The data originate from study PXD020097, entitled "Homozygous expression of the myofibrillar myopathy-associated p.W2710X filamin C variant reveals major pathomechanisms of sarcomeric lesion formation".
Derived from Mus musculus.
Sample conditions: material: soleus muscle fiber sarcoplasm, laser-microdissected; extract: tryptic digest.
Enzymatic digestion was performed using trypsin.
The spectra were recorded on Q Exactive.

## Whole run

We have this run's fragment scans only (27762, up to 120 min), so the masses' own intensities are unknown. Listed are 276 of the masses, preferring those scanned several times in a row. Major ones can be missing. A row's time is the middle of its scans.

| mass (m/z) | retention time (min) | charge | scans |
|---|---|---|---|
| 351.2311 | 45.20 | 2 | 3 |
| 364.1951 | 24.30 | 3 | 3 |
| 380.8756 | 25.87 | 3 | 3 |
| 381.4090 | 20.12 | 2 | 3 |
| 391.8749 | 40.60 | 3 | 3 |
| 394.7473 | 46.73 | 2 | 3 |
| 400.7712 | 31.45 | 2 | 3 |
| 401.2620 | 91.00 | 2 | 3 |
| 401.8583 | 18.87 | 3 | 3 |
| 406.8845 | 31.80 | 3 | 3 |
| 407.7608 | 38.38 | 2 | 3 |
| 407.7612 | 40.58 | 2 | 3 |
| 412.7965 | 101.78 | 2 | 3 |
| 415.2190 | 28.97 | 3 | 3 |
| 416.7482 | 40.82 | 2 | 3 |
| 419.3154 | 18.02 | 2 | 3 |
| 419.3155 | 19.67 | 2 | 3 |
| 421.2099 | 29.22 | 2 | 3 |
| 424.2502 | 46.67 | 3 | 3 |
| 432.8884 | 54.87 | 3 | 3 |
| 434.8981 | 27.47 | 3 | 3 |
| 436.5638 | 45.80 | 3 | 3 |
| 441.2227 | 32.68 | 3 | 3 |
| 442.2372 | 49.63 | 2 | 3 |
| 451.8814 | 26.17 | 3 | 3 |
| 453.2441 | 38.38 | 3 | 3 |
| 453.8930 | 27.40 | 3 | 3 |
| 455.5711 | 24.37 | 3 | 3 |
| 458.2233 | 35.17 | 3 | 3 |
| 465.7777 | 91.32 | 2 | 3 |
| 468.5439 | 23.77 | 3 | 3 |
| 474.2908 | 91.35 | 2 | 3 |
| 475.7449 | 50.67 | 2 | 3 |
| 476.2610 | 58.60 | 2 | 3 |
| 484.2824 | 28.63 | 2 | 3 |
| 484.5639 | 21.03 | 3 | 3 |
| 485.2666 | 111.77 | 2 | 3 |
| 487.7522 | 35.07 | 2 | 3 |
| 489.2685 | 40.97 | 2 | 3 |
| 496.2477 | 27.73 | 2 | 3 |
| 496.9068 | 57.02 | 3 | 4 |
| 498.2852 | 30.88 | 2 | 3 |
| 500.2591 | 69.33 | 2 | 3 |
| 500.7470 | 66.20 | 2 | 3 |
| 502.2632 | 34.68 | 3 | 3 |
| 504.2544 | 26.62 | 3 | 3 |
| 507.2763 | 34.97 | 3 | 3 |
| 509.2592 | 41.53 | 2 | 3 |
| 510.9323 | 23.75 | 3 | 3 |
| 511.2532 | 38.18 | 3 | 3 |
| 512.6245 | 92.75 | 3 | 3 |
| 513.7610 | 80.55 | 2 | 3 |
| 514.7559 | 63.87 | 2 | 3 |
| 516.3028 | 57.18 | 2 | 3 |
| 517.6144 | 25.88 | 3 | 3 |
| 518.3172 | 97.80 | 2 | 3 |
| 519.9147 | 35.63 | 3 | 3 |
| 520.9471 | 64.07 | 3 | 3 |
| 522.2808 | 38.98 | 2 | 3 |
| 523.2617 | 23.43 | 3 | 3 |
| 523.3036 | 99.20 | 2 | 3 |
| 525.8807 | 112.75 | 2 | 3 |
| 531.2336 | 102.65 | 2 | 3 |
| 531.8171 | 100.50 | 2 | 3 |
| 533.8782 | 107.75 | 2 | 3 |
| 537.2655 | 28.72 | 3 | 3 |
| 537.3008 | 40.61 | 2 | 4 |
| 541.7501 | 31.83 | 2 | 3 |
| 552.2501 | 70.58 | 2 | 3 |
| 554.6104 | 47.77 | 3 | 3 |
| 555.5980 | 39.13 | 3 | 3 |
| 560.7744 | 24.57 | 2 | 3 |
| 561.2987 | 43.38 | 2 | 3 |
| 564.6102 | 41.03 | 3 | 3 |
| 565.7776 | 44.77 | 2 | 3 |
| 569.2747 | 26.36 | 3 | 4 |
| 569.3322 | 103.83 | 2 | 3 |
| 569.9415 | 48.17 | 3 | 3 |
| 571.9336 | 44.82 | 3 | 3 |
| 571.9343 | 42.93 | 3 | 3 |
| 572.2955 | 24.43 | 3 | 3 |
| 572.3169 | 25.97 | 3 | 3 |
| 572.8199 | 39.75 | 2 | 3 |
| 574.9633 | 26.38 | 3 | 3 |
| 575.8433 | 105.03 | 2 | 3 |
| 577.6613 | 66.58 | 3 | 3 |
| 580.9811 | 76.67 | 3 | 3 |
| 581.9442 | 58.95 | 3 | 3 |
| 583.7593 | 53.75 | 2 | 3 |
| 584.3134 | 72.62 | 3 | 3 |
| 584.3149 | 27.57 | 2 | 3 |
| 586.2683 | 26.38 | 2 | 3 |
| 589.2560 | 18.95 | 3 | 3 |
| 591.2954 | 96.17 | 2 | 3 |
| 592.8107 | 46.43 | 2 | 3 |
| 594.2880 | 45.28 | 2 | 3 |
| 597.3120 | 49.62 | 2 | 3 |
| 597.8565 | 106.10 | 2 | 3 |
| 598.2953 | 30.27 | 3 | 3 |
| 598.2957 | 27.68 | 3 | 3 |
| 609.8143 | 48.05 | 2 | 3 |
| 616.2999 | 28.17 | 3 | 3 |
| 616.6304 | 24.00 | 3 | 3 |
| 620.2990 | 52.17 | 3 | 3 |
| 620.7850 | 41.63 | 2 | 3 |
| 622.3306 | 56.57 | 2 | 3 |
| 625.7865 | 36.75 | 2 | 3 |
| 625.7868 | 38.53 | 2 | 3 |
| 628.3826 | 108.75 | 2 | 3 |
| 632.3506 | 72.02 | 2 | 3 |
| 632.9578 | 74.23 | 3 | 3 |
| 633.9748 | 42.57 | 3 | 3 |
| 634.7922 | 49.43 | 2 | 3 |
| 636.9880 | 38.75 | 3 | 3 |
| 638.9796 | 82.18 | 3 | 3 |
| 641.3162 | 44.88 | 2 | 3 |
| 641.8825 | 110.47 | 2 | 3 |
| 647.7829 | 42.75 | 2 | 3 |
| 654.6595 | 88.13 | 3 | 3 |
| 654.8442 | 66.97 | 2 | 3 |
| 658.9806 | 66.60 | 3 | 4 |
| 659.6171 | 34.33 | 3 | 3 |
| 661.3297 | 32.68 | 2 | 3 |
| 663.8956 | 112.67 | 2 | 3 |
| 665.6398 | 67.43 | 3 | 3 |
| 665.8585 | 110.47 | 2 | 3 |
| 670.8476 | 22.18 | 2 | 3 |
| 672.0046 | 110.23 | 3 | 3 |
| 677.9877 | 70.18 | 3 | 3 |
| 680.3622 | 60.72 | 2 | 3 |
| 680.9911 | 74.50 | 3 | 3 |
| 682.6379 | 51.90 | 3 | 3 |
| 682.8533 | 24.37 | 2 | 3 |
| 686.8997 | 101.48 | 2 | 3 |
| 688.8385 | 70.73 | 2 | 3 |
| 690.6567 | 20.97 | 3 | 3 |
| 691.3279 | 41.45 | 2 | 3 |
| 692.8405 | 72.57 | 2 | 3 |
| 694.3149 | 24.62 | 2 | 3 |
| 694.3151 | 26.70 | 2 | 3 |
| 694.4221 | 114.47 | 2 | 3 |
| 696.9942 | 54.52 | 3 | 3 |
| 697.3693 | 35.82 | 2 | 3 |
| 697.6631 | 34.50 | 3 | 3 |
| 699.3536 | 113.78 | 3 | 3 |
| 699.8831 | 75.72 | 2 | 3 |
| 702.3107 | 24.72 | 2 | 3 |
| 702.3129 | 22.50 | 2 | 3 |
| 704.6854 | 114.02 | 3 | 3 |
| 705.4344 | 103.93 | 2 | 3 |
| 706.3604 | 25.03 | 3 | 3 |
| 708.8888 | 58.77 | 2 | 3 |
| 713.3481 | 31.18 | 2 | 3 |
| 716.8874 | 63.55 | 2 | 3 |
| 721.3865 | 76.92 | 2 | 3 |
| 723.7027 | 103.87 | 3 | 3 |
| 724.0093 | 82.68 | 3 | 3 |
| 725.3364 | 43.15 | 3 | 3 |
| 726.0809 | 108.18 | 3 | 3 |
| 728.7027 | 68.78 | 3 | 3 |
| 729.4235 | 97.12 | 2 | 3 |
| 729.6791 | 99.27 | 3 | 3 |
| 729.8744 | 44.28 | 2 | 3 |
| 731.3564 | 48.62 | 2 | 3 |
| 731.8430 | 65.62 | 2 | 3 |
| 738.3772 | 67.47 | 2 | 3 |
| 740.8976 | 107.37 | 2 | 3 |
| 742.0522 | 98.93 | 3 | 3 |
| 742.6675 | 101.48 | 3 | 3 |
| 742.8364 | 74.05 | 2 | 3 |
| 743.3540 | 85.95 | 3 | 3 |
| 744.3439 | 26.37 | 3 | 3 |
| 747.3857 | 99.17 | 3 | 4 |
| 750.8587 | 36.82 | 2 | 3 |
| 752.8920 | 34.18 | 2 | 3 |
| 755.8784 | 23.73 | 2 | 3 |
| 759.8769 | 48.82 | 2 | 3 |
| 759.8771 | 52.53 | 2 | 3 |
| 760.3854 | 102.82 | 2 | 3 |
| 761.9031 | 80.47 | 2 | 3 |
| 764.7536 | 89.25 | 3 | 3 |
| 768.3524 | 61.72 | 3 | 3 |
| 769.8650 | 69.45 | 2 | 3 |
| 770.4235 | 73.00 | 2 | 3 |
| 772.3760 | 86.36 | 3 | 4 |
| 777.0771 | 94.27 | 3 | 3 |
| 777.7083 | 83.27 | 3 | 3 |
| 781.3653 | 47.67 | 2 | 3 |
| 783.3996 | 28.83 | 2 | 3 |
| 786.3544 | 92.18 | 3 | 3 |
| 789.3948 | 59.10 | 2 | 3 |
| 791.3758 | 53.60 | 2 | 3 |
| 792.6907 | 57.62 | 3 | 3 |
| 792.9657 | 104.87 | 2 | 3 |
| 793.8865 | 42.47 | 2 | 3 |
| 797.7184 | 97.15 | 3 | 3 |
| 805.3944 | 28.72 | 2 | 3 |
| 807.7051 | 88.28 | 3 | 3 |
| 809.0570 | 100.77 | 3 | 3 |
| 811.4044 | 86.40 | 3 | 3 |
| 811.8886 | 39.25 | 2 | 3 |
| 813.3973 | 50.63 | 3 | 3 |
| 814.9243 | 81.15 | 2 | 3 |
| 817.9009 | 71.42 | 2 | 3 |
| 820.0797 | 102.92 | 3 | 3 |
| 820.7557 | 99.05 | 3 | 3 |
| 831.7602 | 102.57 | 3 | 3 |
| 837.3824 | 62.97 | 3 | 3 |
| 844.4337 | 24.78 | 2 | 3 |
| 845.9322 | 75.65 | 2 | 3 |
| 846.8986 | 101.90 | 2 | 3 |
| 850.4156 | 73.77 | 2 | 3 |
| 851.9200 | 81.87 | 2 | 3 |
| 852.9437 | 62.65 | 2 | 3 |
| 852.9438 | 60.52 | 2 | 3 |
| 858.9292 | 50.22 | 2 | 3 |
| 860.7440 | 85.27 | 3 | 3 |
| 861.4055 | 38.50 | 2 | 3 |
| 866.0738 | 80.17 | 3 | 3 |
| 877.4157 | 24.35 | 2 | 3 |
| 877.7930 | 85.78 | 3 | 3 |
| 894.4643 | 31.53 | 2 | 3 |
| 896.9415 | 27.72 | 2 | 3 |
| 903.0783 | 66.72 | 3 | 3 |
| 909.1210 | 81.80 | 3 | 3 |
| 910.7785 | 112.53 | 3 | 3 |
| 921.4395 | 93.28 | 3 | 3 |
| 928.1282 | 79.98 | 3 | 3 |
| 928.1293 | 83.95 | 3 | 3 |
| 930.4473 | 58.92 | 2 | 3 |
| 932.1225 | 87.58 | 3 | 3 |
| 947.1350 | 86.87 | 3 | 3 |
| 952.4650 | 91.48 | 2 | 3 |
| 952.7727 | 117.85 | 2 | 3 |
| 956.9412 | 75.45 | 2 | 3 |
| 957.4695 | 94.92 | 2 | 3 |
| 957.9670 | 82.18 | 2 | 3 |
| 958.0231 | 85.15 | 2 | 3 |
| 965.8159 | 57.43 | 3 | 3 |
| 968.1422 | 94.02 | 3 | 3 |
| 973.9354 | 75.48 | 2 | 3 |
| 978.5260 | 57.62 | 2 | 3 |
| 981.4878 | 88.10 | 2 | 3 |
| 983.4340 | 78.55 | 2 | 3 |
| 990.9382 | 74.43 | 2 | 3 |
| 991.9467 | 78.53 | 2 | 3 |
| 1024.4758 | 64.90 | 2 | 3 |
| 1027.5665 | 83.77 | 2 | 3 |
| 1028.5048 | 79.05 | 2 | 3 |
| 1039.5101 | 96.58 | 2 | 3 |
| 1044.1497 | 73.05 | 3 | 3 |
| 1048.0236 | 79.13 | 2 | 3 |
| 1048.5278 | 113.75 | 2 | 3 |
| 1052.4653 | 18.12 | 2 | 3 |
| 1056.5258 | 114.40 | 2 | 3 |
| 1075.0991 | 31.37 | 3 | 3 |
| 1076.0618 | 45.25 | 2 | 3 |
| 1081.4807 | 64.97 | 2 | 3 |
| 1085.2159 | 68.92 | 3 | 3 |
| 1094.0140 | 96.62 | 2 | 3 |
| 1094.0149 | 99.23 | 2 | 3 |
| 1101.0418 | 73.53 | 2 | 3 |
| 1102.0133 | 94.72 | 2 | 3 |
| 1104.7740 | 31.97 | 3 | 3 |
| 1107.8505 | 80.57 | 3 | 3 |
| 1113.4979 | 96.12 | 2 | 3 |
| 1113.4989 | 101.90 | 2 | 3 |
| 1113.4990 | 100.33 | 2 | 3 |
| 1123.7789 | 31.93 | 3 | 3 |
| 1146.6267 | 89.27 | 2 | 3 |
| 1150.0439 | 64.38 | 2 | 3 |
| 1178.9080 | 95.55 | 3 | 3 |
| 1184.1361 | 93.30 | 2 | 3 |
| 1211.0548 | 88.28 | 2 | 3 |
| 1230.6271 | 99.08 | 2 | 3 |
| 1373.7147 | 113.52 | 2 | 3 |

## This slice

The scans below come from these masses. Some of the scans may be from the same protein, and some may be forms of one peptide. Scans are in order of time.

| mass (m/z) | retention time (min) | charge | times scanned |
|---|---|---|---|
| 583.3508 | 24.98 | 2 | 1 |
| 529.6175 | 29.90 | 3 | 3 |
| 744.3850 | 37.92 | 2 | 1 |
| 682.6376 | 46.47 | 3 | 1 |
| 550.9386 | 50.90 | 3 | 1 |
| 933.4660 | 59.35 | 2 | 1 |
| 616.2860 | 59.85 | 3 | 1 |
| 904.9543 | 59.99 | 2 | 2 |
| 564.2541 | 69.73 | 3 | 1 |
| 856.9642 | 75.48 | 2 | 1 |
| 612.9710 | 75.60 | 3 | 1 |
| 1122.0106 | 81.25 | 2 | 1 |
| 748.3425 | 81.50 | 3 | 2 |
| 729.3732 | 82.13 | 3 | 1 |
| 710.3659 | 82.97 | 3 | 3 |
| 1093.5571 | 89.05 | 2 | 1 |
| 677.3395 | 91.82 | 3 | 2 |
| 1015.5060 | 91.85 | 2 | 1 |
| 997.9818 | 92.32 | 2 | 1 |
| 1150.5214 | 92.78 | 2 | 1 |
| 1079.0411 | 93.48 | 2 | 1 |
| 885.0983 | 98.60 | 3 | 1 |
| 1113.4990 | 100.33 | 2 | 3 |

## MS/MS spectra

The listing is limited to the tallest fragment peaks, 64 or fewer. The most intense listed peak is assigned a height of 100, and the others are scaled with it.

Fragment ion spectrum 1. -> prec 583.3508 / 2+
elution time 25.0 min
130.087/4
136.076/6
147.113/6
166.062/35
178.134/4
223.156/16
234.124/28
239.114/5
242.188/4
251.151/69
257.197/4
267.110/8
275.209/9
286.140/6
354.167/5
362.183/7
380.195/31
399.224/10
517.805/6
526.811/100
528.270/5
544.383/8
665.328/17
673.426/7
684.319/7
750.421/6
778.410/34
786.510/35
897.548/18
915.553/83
Peptide matches:
#1 IHELEK[+27.9949]IKK (prob. 90%)
Source protein: Myosin-2 (Myh2, G3UW82) (or a close relative)
Interpreted peaks:
ion	m/z
y1 +K	147.113
y2 +K	275.209
y4 +K[+27.9949]I	544.383
y5 +E	673.426
y6 +L	786.510
y7 +E	915.553
y8++ +H	526.811
b2 +IH	251.151
b3 +E	380.195
b6 +LEK[+27.9949]	778.410
y1-NH3	130.087
y2-H2O	257.197
y7-H2O	897.548
y8-H2O++	517.805
b3-H2O	362.183
a2	223.156
a6	750.421
internal HE-CO	239.114
internal IK	242.188
internal HE	267.110
internal EK[+27.9949]	286.140
internal LEK[+27.9949]	399.224
internal ELEK[+27.9949]	528.270

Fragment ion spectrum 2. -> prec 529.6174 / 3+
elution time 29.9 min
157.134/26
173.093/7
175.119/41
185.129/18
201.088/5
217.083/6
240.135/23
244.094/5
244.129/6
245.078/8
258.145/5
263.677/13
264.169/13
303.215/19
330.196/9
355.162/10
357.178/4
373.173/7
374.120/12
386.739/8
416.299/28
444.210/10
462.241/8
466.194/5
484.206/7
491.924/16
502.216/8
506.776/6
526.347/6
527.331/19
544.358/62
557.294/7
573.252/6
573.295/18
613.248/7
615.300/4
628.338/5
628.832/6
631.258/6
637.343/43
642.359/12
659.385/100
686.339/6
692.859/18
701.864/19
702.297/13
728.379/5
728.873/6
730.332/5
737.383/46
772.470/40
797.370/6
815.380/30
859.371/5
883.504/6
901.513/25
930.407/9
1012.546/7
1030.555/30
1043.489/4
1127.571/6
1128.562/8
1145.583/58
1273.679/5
Peptide matches:
#1 IAEKDEEIDQLKR (prob. 99%)
Source protein: Myosin-2 (Myh2, G3UW82) (or a close relative)
Interpreted peaks:
ion	m/z
y1 +R	175.119
y2 +K	303.215
y3 +L	416.299
y4 +Q	544.358
y5 +D	659.385
y5++	330.196
y6 +I	772.470
y6++	386.739
y7 +E	901.513
y8 +E	1030.555
y9 +D	1145.583
y9++	573.295
y10 +K	1273.679
y10++	637.343
y11++ +E	701.864
y12++ +A	737.383
y12+++	491.924
b2 +IA	185.129
b5 +EKD	557.294
b6 +E	686.339
b7 +E	815.380
b9 +ID	1043.489
y4-H2O	526.347
y4-NH3	527.331
y4-NH3++	264.169
y5-NH3	642.359
y7-H2O	883.504
y8-H2O	1012.546
y8-H2O++	506.776
y9-H2O	1127.571
y9-NH3	1128.562
y10-H2O++	628.338
y10-NH3++	628.832
y11-H2O++	692.859
y12-H2O++	728.379
y12-NH3++	728.873
b7-H2O	797.370
a2	157.134
internal AE-CO	173.093
internal AE	201.088
internal DE-CO	217.083
internal EK-H2O	240.135
internal DQ	244.094
internal KD	244.129
internal DE	245.078
internal EK	258.145
internal EKD-H2O	355.162
internal IDQ	357.178
internal EKD	373.173
internal DEE	374.120
internal AEKD	444.210
internal EKDE	502.216

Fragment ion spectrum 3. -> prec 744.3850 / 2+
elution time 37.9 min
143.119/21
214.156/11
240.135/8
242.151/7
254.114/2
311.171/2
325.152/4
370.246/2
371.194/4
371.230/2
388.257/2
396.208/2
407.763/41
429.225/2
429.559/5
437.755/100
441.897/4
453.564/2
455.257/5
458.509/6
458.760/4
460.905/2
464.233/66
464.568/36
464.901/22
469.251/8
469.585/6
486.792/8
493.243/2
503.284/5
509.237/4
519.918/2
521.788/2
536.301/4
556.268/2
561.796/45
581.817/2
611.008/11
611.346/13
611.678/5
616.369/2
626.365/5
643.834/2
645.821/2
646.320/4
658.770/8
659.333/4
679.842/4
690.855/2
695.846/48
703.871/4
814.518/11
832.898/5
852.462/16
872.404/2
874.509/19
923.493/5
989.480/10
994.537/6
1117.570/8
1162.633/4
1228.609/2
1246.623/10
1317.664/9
Peptide matches:
#1 [+57.0215]-IAEKDEEIDQLK (prob. 70%)
Source protein: Myosin-2 (Myh2, G3UW82) (or a close relative), if the peptide is right
Interpreted peaks:
ion	m/z
y3 +QLK	388.257
y4 +D	503.284
y5 +I	616.369
y8 +DEE	989.480
y9 +K	1117.570
y10 +E	1246.623
y11 +A	1317.664
y11++	659.333
b2 +[+57.0215]-IA	242.151
b3 +E	371.194
b7	872.404
b8++ +I	493.243
y3-H2O	370.246
y3-NH3	371.230
y10-H2O	1228.609
a1	143.119
a2	214.156

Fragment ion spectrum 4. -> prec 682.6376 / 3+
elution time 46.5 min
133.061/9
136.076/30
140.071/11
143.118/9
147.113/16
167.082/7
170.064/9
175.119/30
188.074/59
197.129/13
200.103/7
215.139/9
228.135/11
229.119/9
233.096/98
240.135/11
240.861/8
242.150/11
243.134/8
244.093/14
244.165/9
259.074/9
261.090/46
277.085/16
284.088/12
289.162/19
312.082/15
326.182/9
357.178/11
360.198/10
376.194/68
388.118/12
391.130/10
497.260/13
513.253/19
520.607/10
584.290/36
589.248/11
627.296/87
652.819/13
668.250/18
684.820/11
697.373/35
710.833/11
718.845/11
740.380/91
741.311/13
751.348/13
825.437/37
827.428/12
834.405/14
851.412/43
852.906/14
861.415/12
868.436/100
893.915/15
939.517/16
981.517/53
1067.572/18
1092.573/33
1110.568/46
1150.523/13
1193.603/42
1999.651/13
Peptide matches:
#1 M[+15.9949]EGDLNEMEIQLNHSNR (prob. 75%)
#2 MEGDLNEM[+15.9949]EIQLNHSNR (prob. 25%)
The peaks do not settle the modification site.
Source protein: Myosin-2 (Myh2, G3UW82) (or a close relative)
Interpreted peaks for the leading candidate:
ion	m/z
y1 +R	175.119
y2 +N	289.162
y3 +S	376.194
y4 +H	513.253
y5 +N	627.296
y6 +L	740.380
y7 +Q	868.436
y8 +I	981.517
y9 +E	1110.568
b2 +M[+15.9949]E	277.085
y7-NH3	851.412
b2-H2O	259.074
internal EI-CO	215.139
internal LN	228.135
internal DL	229.119
internal EM-CO	233.096
internal IQ	242.150
internal EI	243.134
internal NE	244.093
internal EM	261.090
internal LNE	357.178

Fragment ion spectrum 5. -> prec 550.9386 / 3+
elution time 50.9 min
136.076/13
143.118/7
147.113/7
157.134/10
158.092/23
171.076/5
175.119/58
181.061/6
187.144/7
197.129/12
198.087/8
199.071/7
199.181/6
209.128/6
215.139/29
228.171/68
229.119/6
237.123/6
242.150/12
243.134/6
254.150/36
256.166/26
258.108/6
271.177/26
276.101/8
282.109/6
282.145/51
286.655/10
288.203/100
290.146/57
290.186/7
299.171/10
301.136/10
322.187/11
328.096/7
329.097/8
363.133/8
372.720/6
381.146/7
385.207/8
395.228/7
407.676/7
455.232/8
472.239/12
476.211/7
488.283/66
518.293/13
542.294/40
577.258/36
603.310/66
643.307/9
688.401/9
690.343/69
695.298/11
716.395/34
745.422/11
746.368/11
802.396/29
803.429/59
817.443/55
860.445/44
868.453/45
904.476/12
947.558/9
Peptide matches:
#1 [+57.0215]-VVESM[+15.9949]QSTLDAEIR (prob. 70%)
Source protein: Myosin-2 (Myh2, G3UW82) (or a close relative), if the peptide is right
Interpreted peaks:
ion	m/z
y1 +R	175.119
y2 +I	288.203
y3++ +E	209.128
y4 +A	488.283
y5 +D	603.310
y6 +L	716.395
y7 +T	817.443
y8 +S	904.476
b2 +[+57.0215]-VV	256.166
b3 +E	385.207
b4 +S	472.239
y1-NH3	158.092
y2-NH3	271.177
a2	228.171
internal TL-CO	187.144
internal TL-H2O	197.129
internal TL	215.139
internal VE	229.119
internal EI	243.134
internal M[+15.9949]Q	276.101
internal SM[+15.9949]Q	363.133

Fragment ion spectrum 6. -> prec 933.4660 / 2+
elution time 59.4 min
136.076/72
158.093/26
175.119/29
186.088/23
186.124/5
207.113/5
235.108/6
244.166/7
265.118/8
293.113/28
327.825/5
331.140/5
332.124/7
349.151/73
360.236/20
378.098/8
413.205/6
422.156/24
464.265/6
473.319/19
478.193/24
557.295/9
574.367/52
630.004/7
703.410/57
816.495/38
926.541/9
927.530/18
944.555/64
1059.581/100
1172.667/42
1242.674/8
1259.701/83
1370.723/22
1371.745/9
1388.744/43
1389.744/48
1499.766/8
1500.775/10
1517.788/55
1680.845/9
Peptide matches:
#1 NAYEESLDQLETLK[+57.0215]R (prob. 90%)
Source protein: Myosin-2 (Myh2, G3UW82) (or a close relative)
Interpreted peaks:
ion	m/z
y1 +R	175.119
y2 +K[+57.0215]	360.236
y3 +L	473.319
y4 +T	574.367
y5 +E	703.410
y6 +L	816.495
y7 +Q	944.555
y8 +D	1059.581
y9 +L	1172.667
y10 +S	1259.701
y11 +E	1388.744
y12 +E	1517.788
y13 +Y	1680.845
b2 +NA	186.088
b3 +Y	349.151
b4 +E	478.193
y7-H2O	926.541
y7-NH3	927.530
y7-NH3++	464.265
y10-NH3	1242.674
y11-H2O	1370.723
y12-H2O	1499.766
b3-H2O	331.140
b3-NH3	332.124
a2	158.093
internal AY-CO	207.113
internal AY	235.108
internal YE-CO	265.118
internal YE	293.113
internal YEE	422.156
imm. Y	136.076
y11 iso1	1389.744
y12-H2O iso1	1500.775

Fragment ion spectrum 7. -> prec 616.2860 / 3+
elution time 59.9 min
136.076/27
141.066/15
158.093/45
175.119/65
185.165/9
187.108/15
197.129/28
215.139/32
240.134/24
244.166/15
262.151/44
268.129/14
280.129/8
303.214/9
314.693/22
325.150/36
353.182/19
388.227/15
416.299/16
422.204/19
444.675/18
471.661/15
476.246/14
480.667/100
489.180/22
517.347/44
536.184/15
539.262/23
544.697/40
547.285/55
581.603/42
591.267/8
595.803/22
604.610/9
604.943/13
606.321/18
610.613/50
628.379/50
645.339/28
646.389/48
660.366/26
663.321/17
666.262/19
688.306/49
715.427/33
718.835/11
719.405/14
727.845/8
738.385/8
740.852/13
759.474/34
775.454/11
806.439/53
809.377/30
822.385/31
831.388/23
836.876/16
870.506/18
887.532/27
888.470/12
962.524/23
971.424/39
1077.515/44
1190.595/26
Peptide matches:
#1 NAYEESLDQLETLKR and a calcium ion in place of two protons (+37.947 Da), position not fixed by the fragments (prob. 90%)
Source protein: Myosin-2 (Myh2, G3UW82) (or a close relative)
Interpreted peaks:
ion	m/z
y1 +R	175.119
y2 +K	303.214
y3 +L	416.299
y4 +T	517.347
y5 +E	646.389
y6 +L	759.474
y7 +Q	887.532
y13++	831.388
b14++	836.876
y5-H2O	628.379
y5-H2O++	314.693
y7-NH3	870.506
y12-H2O++	740.852
y13-H2O++	822.385
a2	158.093
precursor-NH3+++	610.613
imm. Y	136.076

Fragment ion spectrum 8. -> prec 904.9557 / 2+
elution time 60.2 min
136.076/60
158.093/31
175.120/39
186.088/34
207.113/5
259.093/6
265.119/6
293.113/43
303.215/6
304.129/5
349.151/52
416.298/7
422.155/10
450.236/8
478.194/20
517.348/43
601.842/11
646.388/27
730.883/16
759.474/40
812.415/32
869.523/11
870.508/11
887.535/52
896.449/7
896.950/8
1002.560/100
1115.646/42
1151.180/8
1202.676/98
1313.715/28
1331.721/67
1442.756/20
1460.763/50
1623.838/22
Against scan 6, the neutral mass is about 57.02 Da lighter. The peaks in common include scan 6's b2, b3, b4 and y1. Moved by the same mass: that scan's y2 to 303.215, y3 to 416.298, y4 to 517.348, y5 to 646.388, y6 to 759.474.
Peptide matches:
#1 NAYEESLDQLETLKR (prob. 99%)
Source protein: Myosin-2 (Myh2, G3UW82) (or a close relative)
Interpreted peaks:
ion	m/z
y1 +R	175.120
y2 +K	303.215
y3 +L	416.298
y4 +T	517.348
y5 +E	646.388
y6 +L	759.474
y7 +Q	887.535
y8 +D	1002.560
y9 +L	1115.646
y10 +S	1202.676
y10++	601.842
y11 +E	1331.721
y12 +E	1460.763
y12++	730.883
y13 +Y	1623.838
y13++	812.415
b2 +NA	186.088
b3 +Y	349.151
b4 +E	478.194
y7-H2O	869.523
y7-NH3	870.508
y11-H2O	1313.715
y12-H2O	1442.756
a2	158.093
precursor-NH3++	896.449
internal EE	259.093
internal YE-CO	265.119
internal YE	293.113
internal YEE	422.155
imm. Y	136.076
precursor-NH3++ iso1	896.950

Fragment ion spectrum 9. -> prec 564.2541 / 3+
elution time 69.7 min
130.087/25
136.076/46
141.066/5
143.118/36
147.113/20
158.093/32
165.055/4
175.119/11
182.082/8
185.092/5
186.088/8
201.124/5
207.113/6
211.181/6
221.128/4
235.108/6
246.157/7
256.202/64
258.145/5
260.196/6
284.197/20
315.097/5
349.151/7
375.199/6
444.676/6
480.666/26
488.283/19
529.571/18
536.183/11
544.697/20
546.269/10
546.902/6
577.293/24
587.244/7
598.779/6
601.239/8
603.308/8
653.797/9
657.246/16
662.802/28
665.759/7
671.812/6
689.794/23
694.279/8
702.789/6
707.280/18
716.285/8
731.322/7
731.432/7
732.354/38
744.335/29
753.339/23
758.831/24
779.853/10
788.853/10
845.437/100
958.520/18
Relative to scan 7, the neutral mass is about 156.10 Da lighter. Moved by the same mass, divided by the ion's charge: scan 7's y2 to 147.113 (y1 here), y3 to 260.196 (y2 here), y7 to 731.432 (y6 here), y13++ to 753.339 (y12++ here).
Peptide matches:
#1 NAYEESLDQLETLK, carrying a calcium ion in place of two protons (+37.947 Da) at an undetermined site (prob. 90%)
Source protein: Myosin-2 (Myh2, G3UW82) (or a close relative)
Interpreted peaks:
ion	m/z
y1 +K	147.113
y2 +L	260.196
y6	731.432
y11++	671.812
y12++ +Y	753.339
y13++ +A	788.853
b2 +NA	186.088
b3 +Y	349.151
b6 +EES	694.279
y1-NH3	130.087
y10-NH3++	598.779
y11-H2O++	662.802
y12-H2O++	744.335
y13-H2O++	779.853
a2	158.093
imm. Y	136.076

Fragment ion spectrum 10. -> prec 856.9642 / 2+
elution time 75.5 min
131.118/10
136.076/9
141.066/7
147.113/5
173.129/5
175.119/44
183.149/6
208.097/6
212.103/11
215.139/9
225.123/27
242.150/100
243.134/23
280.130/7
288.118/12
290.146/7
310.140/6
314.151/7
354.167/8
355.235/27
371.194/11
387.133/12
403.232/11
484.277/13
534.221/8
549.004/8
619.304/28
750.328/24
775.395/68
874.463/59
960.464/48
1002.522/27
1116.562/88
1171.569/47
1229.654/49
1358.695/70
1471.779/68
Peptide matches:
#1 IQLELNQVK[+27.9949]SEIDR (prob. 90%)
Source protein: Myosin-2 (Myh2, G3UW82) (or a close relative)
Interpreted peaks:
ion	m/z
y1 +R	175.119
y2 +D	290.146
y3 +I	403.232
y5 +SE	619.304
y6 +K[+27.9949]	775.395
y7 +V	874.463
y8 +Q	1002.522
y9 +N	1116.562
y10 +L	1229.654
y11 +E	1358.695
y12 +L	1471.779
b2 +IQ	242.150
b3 +L	355.235
b4 +E	484.277
b2-NH3	225.123
internal LE-CO	215.139
internal LE	243.134
internal QLE	371.194

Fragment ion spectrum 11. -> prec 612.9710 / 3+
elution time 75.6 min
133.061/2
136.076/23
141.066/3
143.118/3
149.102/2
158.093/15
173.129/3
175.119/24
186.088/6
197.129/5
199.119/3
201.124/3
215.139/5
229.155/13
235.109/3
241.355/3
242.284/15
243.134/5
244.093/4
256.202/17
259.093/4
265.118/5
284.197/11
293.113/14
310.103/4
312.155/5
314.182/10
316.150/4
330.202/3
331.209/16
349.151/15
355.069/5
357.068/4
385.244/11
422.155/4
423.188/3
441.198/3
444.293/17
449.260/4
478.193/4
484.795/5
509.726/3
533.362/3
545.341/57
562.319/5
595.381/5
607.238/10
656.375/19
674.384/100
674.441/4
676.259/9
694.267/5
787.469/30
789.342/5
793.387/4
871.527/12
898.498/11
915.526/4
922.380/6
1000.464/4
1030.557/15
Relative to scan 8, the neutral mass is about 27.99 Da heavier. The peaks in common include that scan's b2, b3, b4 and y1. Moved by the same mass: scan 8's y2 to 331.209, y3 to 444.293, y4 to 545.341, y5 to 674.384, y6 to 787.469.
Peptide matches:
#1 NAYEESLDQLETLK[+27.9949]R (prob. 90%)
Source protein: Myosin-2 (Myh2, G3UW82) (or a close relative)
Interpreted peaks:
ion	m/z
y1 +R	175.119
y2 +K[+27.9949]	331.209
y3 +L	444.293
y4 +T	545.341
y5 +E	674.384
y6 +L	787.469
y7 +Q	915.526
y8 +D	1030.557
b2 +NA	186.088
b3 +Y	349.151
b4 +E	478.193
b5 +E	607.238
b6 +S	694.267
b8 +LD	922.380
y2-NH3	314.182
y5-H2O	656.375
y7-NH3	898.498
y7-H2O++	449.260
b6-H2O	676.259
b7-H2O	789.342
a2	158.093
internal SL-CO	173.129
internal TL-H2O	197.129
internal SL	201.124
internal TL	215.139
internal AY	235.109
internal LE	243.134
internal DQ	244.093
internal EE	259.093
internal YE-CO	265.118
internal YE	293.113
internal SLD	316.150
internal YEE	422.155
imm. Y	136.076

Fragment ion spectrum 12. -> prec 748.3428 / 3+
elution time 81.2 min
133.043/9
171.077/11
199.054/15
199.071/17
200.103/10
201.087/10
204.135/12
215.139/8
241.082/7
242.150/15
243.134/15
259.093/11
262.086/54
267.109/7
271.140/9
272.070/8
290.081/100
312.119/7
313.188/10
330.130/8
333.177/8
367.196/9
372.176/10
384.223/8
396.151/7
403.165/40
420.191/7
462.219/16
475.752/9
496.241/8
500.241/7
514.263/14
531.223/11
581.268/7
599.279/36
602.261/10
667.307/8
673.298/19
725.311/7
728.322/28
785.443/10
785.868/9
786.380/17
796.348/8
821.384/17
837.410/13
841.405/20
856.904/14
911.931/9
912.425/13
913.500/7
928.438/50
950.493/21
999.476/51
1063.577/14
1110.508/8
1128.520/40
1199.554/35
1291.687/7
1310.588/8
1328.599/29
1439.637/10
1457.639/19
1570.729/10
Peptide matches:
#1 C[+57.0215]ELQAALEEAEASLEHEEGK (prob. 50%)
#2 C[+57.0215]EIQAALEEAEASLEHEEGK (prob. 50%)
These differ only by I and L, which have the same mass.
Source protein: Myosin-2 (Myh2, G3UW82) (or a close relative)
Interpreted peaks for the leading candidate:
ion	m/z
y2 +GK	204.135
y3 +E	333.177
y4 +E	462.219
y5 +H	599.279
y6 +E	728.322
y7 +L	841.405
y8 +S	928.438
y9 +A	999.476
y9++	500.241
y10 +E	1128.520
y11 +A	1199.554
y12 +E	1328.599
y13 +E	1457.639
y14 +L	1570.729
y14++	785.868
y15++ +A	821.384
y16++ +A	856.904
b2 +C[+57.0215]E	290.081
b3 +L	403.165
b4 +Q	531.223
b5 +A	602.261
b6 +A	673.298
b7 +L	786.380
y5-H2O	581.268
y10-H2O	1110.508
y12-H2O	1310.588
y13-H2O	1439.637
y17-H2O++	911.931
y17-NH3++	912.425
b2-H2O	272.070
a1	133.043
a2	262.086
internal QA	200.103
internal EA	201.087
internal EL-CO	215.139
internal EE-H2O	241.082
internal LQ	242.150
internal EL	243.134
internal EE	259.093
internal EH	267.109
internal QAA	271.140
internal EEA-H2O	312.119
internal LQA	313.188
internal EEA	330.130
internal LEE	372.176
internal LQAA	384.223
internal EHE	396.151

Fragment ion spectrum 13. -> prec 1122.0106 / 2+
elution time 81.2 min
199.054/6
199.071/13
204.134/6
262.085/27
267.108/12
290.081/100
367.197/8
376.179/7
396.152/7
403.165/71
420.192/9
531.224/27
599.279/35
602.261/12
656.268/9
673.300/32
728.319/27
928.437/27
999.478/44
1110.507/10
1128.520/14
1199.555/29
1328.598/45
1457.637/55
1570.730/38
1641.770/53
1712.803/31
Peptide matches:
#1 C[+57.0215]ELQAALEEAEASLEHEEGK (prob. 50%)
#2 C[+57.0215]EIQAALEEAEASLEHEEGK (prob. 50%)
These differ only by I and L, which have the same mass.
Source protein: Myosin-2 (Myh2, G3UW82) (or a close relative)
Interpreted peaks for the leading candidate:
ion	m/z
y2 +GK	204.134
y5 +HEE	599.279
y6 +E	728.319
y8 +SL	928.437
y9 +A	999.478
y10 +E	1128.520
y11 +A	1199.555
y12 +E	1328.598
y13 +E	1457.637
y14 +L	1570.730
y15 +A	1641.770
y16 +A	1712.803
b2 +C[+57.0215]E	290.081
b3 +L	403.165
b4 +Q	531.224
b5 +A	602.261
b6 +A	673.300
y10-H2O	1110.507
b6-NH3	656.268
a2	262.085
internal EH	267.108
internal EHE	396.152

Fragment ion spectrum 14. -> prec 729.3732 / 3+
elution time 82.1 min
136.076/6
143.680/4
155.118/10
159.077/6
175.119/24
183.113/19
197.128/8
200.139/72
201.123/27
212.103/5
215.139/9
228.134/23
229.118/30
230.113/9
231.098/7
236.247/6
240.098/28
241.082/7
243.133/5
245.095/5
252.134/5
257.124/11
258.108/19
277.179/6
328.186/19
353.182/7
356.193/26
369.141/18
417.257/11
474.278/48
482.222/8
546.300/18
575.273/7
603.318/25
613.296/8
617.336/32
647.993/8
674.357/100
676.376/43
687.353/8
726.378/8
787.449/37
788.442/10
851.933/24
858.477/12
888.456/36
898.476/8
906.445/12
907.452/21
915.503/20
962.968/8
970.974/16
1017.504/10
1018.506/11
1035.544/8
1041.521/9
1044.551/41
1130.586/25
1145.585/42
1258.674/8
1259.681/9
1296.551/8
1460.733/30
Peptide matches:
#1 NLQQEISDLTEQIAEGGK[+57.0215]R (prob. 70%)
Source protein: Myosin-2 (Myh2, G3UW82) (or a close relative), if the peptide is right
Interpreted peaks:
ion	m/z
y1 +R	175.119
y3 +GK[+57.0215]	417.257
y4 +G	474.278
y5 +E	603.318
y6 +A	674.357
y7 +I	787.449
y8 +Q	915.503
y9 +E	1044.551
y10 +T	1145.585
y11 +L	1258.674
y12++ +D	687.353
y13 +S	1460.733
y15++ +EI	851.933
b2 +NL	228.134
b3 +Q	356.193
b5 +QE	613.296
b6 +I	726.378
b9 +SDL	1041.521
y8-NH3	898.476
y16-NH3++	907.452
a2	200.139
internal IS-H2O	183.113
internal LT-H2O	197.128
internal IS	201.123
internal LT	215.139
internal DL	229.118
internal QE-CO	230.113
internal TE	231.098
internal QE-H2O	240.098
internal EI	243.133
internal QQ	257.124
internal QE	258.108
y11 iso1	1259.681

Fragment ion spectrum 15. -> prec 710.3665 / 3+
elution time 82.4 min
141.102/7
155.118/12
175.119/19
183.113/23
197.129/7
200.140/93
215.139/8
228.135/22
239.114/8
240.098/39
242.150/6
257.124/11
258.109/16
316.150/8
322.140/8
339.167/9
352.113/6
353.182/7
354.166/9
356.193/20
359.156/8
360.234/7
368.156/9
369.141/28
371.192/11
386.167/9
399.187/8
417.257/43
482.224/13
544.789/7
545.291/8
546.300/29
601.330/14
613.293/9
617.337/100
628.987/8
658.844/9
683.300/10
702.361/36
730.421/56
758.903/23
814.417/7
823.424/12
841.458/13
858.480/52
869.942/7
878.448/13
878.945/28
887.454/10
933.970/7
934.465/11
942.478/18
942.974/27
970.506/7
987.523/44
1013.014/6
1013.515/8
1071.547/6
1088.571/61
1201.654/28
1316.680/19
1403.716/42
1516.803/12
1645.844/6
Peptide matches:
#1 NLQQEISDLTEQIAEGGKR (prob. 99%)
Source protein: Myosin-2 (Myh2, G3UW82) (or a close relative)
Interpreted peaks:
ion	m/z
y1 +R	175.119
y3 +GK	360.234
y4 +G	417.257
y5 +E	546.300
y6 +A	617.337
y7 +I	730.421
y8 +Q	858.480
y9 +E	987.523
y10 +T	1088.571
y10++	544.789
y11 +L	1201.654
y11++	601.330
y12 +D	1316.680
y12++	658.844
y13 +S	1403.716
y13++	702.361
y14 +I	1516.803
y14++	758.903
y15 +E	1645.844
y15++	823.424
y16++ +Q	887.454
b2 +NL	228.135
b3 +Q	356.193
b5 +QE	613.293
y8-NH3	841.458
y10-NH3	1071.547
y15-H2O++	814.417
y16-H2O++	878.448
y16-NH3++	878.945
y17-H2O++	942.478
y17-NH3++	942.974
b3-NH3	339.167
a2	200.140
internal LT-H2O	197.129
internal LT	215.139
internal QE-H2O	240.098
internal LQ	242.150
internal QQ	257.124
internal QE	258.109
internal ISD	316.150
internal QEI-H2O	353.182
internal TEQ	359.156
internal QQE-H2O	368.156
internal QEI	371.192
internal QQE	386.167
y10++ iso1	545.291

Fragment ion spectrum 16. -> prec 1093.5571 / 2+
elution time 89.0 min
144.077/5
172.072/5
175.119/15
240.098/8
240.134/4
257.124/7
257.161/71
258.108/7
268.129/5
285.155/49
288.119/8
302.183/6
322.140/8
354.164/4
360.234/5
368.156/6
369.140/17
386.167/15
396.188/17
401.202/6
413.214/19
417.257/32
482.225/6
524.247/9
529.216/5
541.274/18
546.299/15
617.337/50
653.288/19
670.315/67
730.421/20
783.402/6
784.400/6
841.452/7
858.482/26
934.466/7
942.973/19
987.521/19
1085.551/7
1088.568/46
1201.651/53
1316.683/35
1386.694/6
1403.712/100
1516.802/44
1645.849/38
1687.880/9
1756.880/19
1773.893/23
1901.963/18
Relative to scan 15, the neutral mass is about 57.02 Da heavier. Shared peaks include scan 15's y8, y9, y10, y11, y12, y13, y14 and y15. Moved by the same mass: scan 15's b2 to 285.155, b3 to 413.214, b5 to 670.315.
Peptide matches:
#1 [+57.0215]-NLQQEISDLTEQIAEGGKR (prob. 80%)
Source protein: Myosin-2 (Myh2, G3UW82) (or a close relative), if the peptide is right
Interpreted peaks:
ion	m/z
y1 +R	175.119
y3 +GK	360.234
y4 +G	417.257
y5 +E	546.299
y6 +A	617.337
y7 +I	730.421
y8 +Q	858.482
y9 +E	987.521
y10 +T	1088.568
y11 +L	1201.651
y12 +D	1316.683
y13 +S	1403.712
y14 +I	1516.802
y15 +E	1645.849
y16 +Q	1773.893
y17 +Q	1901.963
b1 +[+57.0215]-N	172.072
b2 +L	285.155
b3 +Q	413.214
b4 +Q	541.274
b5 +E	670.315
b6 +I	783.402
y8-NH3	841.452
y13-NH3	1386.694
y16-NH3	1756.880
y17-NH3++	942.973
b2-NH3	268.129
b3-NH3	396.188
b4-NH3	524.247
b5-NH3	653.288
a1	144.077
a2	257.161
internal QE-H2O	240.098
internal QQ	257.124
internal QE	258.108
internal QQE-H2O	368.156
internal QQE	386.167

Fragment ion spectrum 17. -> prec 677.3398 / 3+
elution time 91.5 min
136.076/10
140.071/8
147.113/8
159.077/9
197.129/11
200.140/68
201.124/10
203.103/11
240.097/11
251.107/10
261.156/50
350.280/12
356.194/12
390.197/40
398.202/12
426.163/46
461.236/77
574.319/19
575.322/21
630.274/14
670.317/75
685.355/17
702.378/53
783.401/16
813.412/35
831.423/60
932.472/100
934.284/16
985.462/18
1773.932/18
Peptide matches:
#1 [+57.0215]-NLQQEISDLTEQIAEGGK (prob. 45%)
#2 NLQQE[+57.0215]ISDLTEQIAEGGK (prob. 30%)
The peaks do not settle the modification site.
Source protein: Myosin-2 (Myh2, G3UW82) (or a close relative), if the peptide is right
Interpreted peaks for the leading candidate:
ion	m/z
y1 +K	147.113
y3 +GG	261.156
y4 +E	390.197
y5 +A	461.236
y6 +I	574.319
y7 +Q	702.378
y8 +E	831.423
y9 +T	932.472
b5	670.317
b6 +I	783.401
b8 +SD	985.462
y7-NH3	685.355
y8-H2O	813.412
internal IS	201.124

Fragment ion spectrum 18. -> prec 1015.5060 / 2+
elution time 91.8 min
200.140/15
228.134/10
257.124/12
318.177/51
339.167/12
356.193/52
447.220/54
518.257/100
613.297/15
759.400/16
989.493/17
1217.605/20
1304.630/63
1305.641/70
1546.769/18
Peptide matches:
#1 NLQQEISDLTEQIAEGGK[+57.0215] (prob. 45%)
#2 NLQQEISDLTEQIAE[+57.0215]GGK (prob. 10%)
The peaks do not settle the modification site.
Source protein: Myosin-2 (Myh2, G3UW82) (or a close relative), if the peptide is right
Interpreted peaks for the leading candidate:
ion	m/z
y3 +GGK[+57.0215]	318.177
y4 +E	447.220
y5 +A	518.257
y7 +QI	759.400
y9 +TE	989.493
y11 +DL	1217.605
y12 +S	1304.630
y14 +EI	1546.769
b2 +NL	228.134
b3 +Q	356.193
b5 +QE	613.297
b3-NH3	339.167
a2	200.140
internal QQ	257.124
y12 iso1	1305.641

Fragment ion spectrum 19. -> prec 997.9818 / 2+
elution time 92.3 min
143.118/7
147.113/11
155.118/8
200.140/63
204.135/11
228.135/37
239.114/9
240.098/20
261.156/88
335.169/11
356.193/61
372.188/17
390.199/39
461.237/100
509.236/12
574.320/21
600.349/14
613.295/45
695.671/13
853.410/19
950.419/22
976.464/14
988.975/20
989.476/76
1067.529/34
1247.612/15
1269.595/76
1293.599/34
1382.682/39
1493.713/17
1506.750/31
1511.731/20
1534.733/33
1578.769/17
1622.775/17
Relative to scan 15, the neutral mass is about 134.13 Da lighter. Shared peaks include scan 15's b2, b3 and b5. Moved by the same mass: scan 15's y9 to 853.410 (y8 here), y11 to 1067.529 (y10 here), y13 to 1269.595 (y12 here), y14 to 1382.682 (y13 here), y15 to 1511.731 (y14 here).
Peptide matches:
#1 NLQQEISDLTEQIAEGGK with a sodium ion in place of a proton (+21.982 Da); the site is not settled (prob. 90%)
Source protein: Myosin-2 (Myh2, G3UW82) (or a close relative)
Interpreted peaks:
ion	m/z
y1 +K	147.113
y2 +G	204.135
y3 +G	261.156
y4 +E	390.199
y5 +A	461.237
y6 +I	574.320
y8 +E[+21.9819]Q	853.410
y10 +LT	1067.529
y12 +SD	1269.595
y13 +I	1382.682
y14 +E	1511.731
b2 +NL	228.135
b3 +Q	356.193
b5 +QE	613.295
b11	1293.599
b13 +QI	1534.733
y4-H2O	372.188
y14-H2O	1493.713
a2	200.140
a13	1506.750
precursor-H2O++	988.975
precursor-NH3++	989.476

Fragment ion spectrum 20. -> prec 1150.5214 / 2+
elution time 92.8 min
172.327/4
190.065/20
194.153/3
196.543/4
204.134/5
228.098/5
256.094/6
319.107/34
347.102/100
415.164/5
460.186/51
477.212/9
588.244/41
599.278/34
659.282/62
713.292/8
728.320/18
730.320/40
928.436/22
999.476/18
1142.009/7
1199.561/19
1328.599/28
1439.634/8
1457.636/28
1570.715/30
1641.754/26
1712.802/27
Peptide matches:
#1 [+57.0215]-C[+57.0215]ELQAALEEAEASLEHEEGK (prob. 35%)
#2 [+57.0215]-C[+57.0215]EIQAALEEAEASLEHEEGK (prob. 35%)
These differ only by I and L, which have the same mass.
Source protein: Myosin-2 (Myh2, G3UW82) (or a close relative), if the peptide is right
Interpreted peaks for the leading candidate:
ion	m/z
y2 +GK	204.134
y5 +HEE	599.278
y6 +E	728.320
y8 +SL	928.436
y9 +A	999.476
y11 +AE	1199.561
y12 +E	1328.599
y13 +E	1457.636
y14 +L	1570.715
y15 +A	1641.754
y16 +A	1712.802
b2 +[+57.0215]-C[+57.0215]E	347.102
b3 +L	460.186
b4 +Q	588.244
b5 +A	659.282
b6 +A	730.320
y13-H2O	1439.634
b6-NH3	713.292
a1	190.065
a2	319.107
precursor-NH3++	1142.009

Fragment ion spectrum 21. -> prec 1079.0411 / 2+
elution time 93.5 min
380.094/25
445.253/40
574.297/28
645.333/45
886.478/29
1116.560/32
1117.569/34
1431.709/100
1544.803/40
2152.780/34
Peptide matches:
#1 NLQQEISDLTEQIAEGGK[+27.9949]R (prob. 40%)
Source protein: Myosin-2 (Myh2, G3UW82) (or a close relative), if the peptide is right
Interpreted peaks:
ion	m/z
y4	445.253
y5 +E	574.297
y6 +A	645.333
y8 +QI	886.478
y10 +TE	1116.560
y13 +SDL	1431.709
y14 +I	1544.803
y10 iso1	1117.569

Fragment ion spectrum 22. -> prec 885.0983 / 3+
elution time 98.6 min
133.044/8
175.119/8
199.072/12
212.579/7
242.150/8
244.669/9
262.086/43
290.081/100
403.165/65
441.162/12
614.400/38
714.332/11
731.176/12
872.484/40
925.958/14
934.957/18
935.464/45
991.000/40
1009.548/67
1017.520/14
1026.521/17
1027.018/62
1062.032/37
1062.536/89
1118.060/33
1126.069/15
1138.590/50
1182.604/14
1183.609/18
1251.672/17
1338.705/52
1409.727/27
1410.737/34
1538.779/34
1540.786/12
Peptide matches:
#1 C[+57.0215]ELQAALEEAEASLEHEEGK[+27.9949]ILR (prob. 45%)
#2 C[+57.0215]EIQAALEEAEASLEHEEGK[+27.9949]ILR (prob. 45%)
These differ only by I and L, which have the same mass.
Source protein: Myosin-2 (Myh2, G3UW82) (or a close relative)
Interpreted peaks for the leading candidate:
ion	m/z
y1 +R	175.119
y5	614.400
y7 +EE	872.484
y8 +H	1009.548
y9 +E	1138.590
y10 +L	1251.672
y11 +S	1338.705
y12 +A	1409.727
y13 +E	1538.779
y17++	991.000
y18++ +A	1026.521
y19++ +A	1062.032
y20++ +Q	1126.069
y21++ +L	1182.604
b2 +C[+57.0215]E	290.081
b3 +L	403.165
y18-H2O++	1017.520
a1	133.044
a2	262.086
internal LQ	242.150
y19++ iso1	1062.536
y12 iso1	1410.737

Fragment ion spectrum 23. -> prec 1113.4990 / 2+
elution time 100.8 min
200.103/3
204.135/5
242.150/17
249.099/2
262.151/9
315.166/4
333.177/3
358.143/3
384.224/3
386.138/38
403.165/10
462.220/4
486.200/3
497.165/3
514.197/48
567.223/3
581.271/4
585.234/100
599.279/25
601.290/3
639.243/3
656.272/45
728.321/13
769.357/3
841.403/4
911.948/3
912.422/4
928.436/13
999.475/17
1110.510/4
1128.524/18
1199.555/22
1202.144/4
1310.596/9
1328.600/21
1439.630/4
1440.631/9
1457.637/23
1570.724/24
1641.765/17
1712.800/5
Peptide matches:
#1 C[+39.9949]ELQAALEEAEASLEHEEGK (prob. 35%)
#2 C[+39.9949]EIQAALEEAEASLEHEEGK (prob. 35%)
These differ only by I and L, which have the same mass.
Source protein: Myosin-2 (Myh2, G3UW82) (or a close relative), if the peptide is right
Interpreted peaks for the leading candidate:
ion	m/z
y2 +GK	204.135
y3 +E	333.177
y4 +E	462.220
y5 +H	599.279
y6 +E	728.321
y7 +L	841.403
y8 +S	928.436
y9 +A	999.475
y10 +E	1128.524
y11 +A	1199.555
y12 +E	1328.600
y13 +E	1457.637
y14 +L	1570.724
y15 +A	1641.765
y16 +A	1712.800
b3 +C[+39.9949]EL	386.138
b4 +Q	514.197
b5 +A	585.234
b6 +A	656.272
b7 +L	769.357
y3-H2O	315.166
y5-H2O	581.271
y10-H2O	1110.510
y12-H2O	1310.596
y13-H2O	1439.630
y17-NH3++	912.422
b4-NH3	497.165
b5-H2O	567.223
b6-NH3	639.243
a3	358.143
a4	486.200
internal QA	200.103
internal LQ	242.150
internal LQAA	384.224

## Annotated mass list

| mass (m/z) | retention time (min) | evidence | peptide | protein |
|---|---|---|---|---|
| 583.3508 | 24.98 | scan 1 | IHELEK[+27.9949]IKK | Myh2 (or a close relative) |
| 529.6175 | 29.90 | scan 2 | IAEKDEEIDQLKR | Myh2 (or a close relative) |
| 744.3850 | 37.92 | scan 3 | [+57.0215]-IAEKDEEIDQLK (uncertain) | Myh2 (or a close relative), if the peptide is right |
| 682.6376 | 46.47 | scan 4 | M[+15.9949]EGDLNEMEIQLNHSNR (site uncertain) | Myh2 (or a close relative) |
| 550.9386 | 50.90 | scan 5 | [+57.0215]-VVESM[+15.9949]QSTLDAEIR (uncertain) | Myh2 (or a close relative), if the peptide is right |
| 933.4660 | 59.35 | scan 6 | NAYEESLDQLETLK[+57.0215]R | Myh2 (or a close relative) |
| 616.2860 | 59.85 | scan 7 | NAYEESLDQLETLKR + a calcium ion in place of two protons (+37.947 Da) (site open) | Myh2 (or a close relative) |
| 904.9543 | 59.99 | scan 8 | NAYEESLDQLETLKR | Myh2 (or a close relative) |
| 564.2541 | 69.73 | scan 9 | NAYEESLDQLETLK + a calcium ion in place of two protons (+37.947 Da) (site open) | Myh2 (or a close relative) |
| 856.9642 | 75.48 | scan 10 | IQLELNQVK[+27.9949]SEIDR | Myh2 (or a close relative) |
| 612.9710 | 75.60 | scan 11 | NAYEESLDQLETLK[+27.9949]R | Myh2 (or a close relative) |
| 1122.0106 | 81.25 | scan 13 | C[+57.0215]ELQAALEEAEASLEHEEGK (I or L uncertain) | Myh2 (or a close relative) |
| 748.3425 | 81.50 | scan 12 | C[+57.0215]ELQAALEEAEASLEHEEGK (I or L uncertain) | Myh2 (or a close relative) |
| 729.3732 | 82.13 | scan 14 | NLQQEISDLTEQIAEGGK[+57.0215]R (uncertain) | Myh2 (or a close relative), if the peptide is right |
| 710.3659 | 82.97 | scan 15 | NLQQEISDLTEQIAEGGKR | Myh2 (or a close relative) |
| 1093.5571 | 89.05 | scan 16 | [+57.0215]-NLQQEISDLTEQIAEGGKR (uncertain) | Myh2 (or a close relative), if the peptide is right |
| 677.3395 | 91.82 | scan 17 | [+57.0215]-NLQQEISDLTEQIAEGGK (only a guess) | Myh2 (or a close relative), if the peptide is right |
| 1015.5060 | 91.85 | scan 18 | NLQQEISDLTEQIAEGGK[+57.0215] (only a guess) | Myh2 (or a close relative), if the peptide is right |
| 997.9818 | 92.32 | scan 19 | NLQQEISDLTEQIAEGGK plus a sodium ion in place of a proton (+21.982 Da), site not determined | Myh2 (or a close relative) |
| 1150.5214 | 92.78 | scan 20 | [+57.0215]-C[+57.0215]ELQAALEEAEASLEHEEGK (only a guess) | Myh2 (or a close relative), if the peptide is right |
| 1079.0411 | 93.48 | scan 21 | NLQQEISDLTEQIAEGGK[+27.9949]R (only a guess) | Myh2 (or a close relative), if the peptide is right |
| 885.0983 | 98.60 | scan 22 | C[+57.0215]ELQAALEEAEASLEHEEGK[+27.9949]ILR (I or L uncertain) | Myh2 (or a close relative) |
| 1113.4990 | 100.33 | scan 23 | C[+39.9949]ELQAALEEAEASLEHEEGK (only a guess) | Myh2 (or a close relative), if the peptide is right |

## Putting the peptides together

- Scans 1, 2, 4, 6, 7, 8, 9, 10, 11, 12, 13, 15, 19 and 22: 10 peptides of Myosin-2 (Myh2, G3UW82). These scans cover residues 1493-1507, 1511-1538, 1545-1581, 1583-1595 and 1625-1641 of its 1942 residues. Each could also come from a close relative. Scans 3, 5, 14, 16, 17, 18, 20, 21 and 23 may belong here too.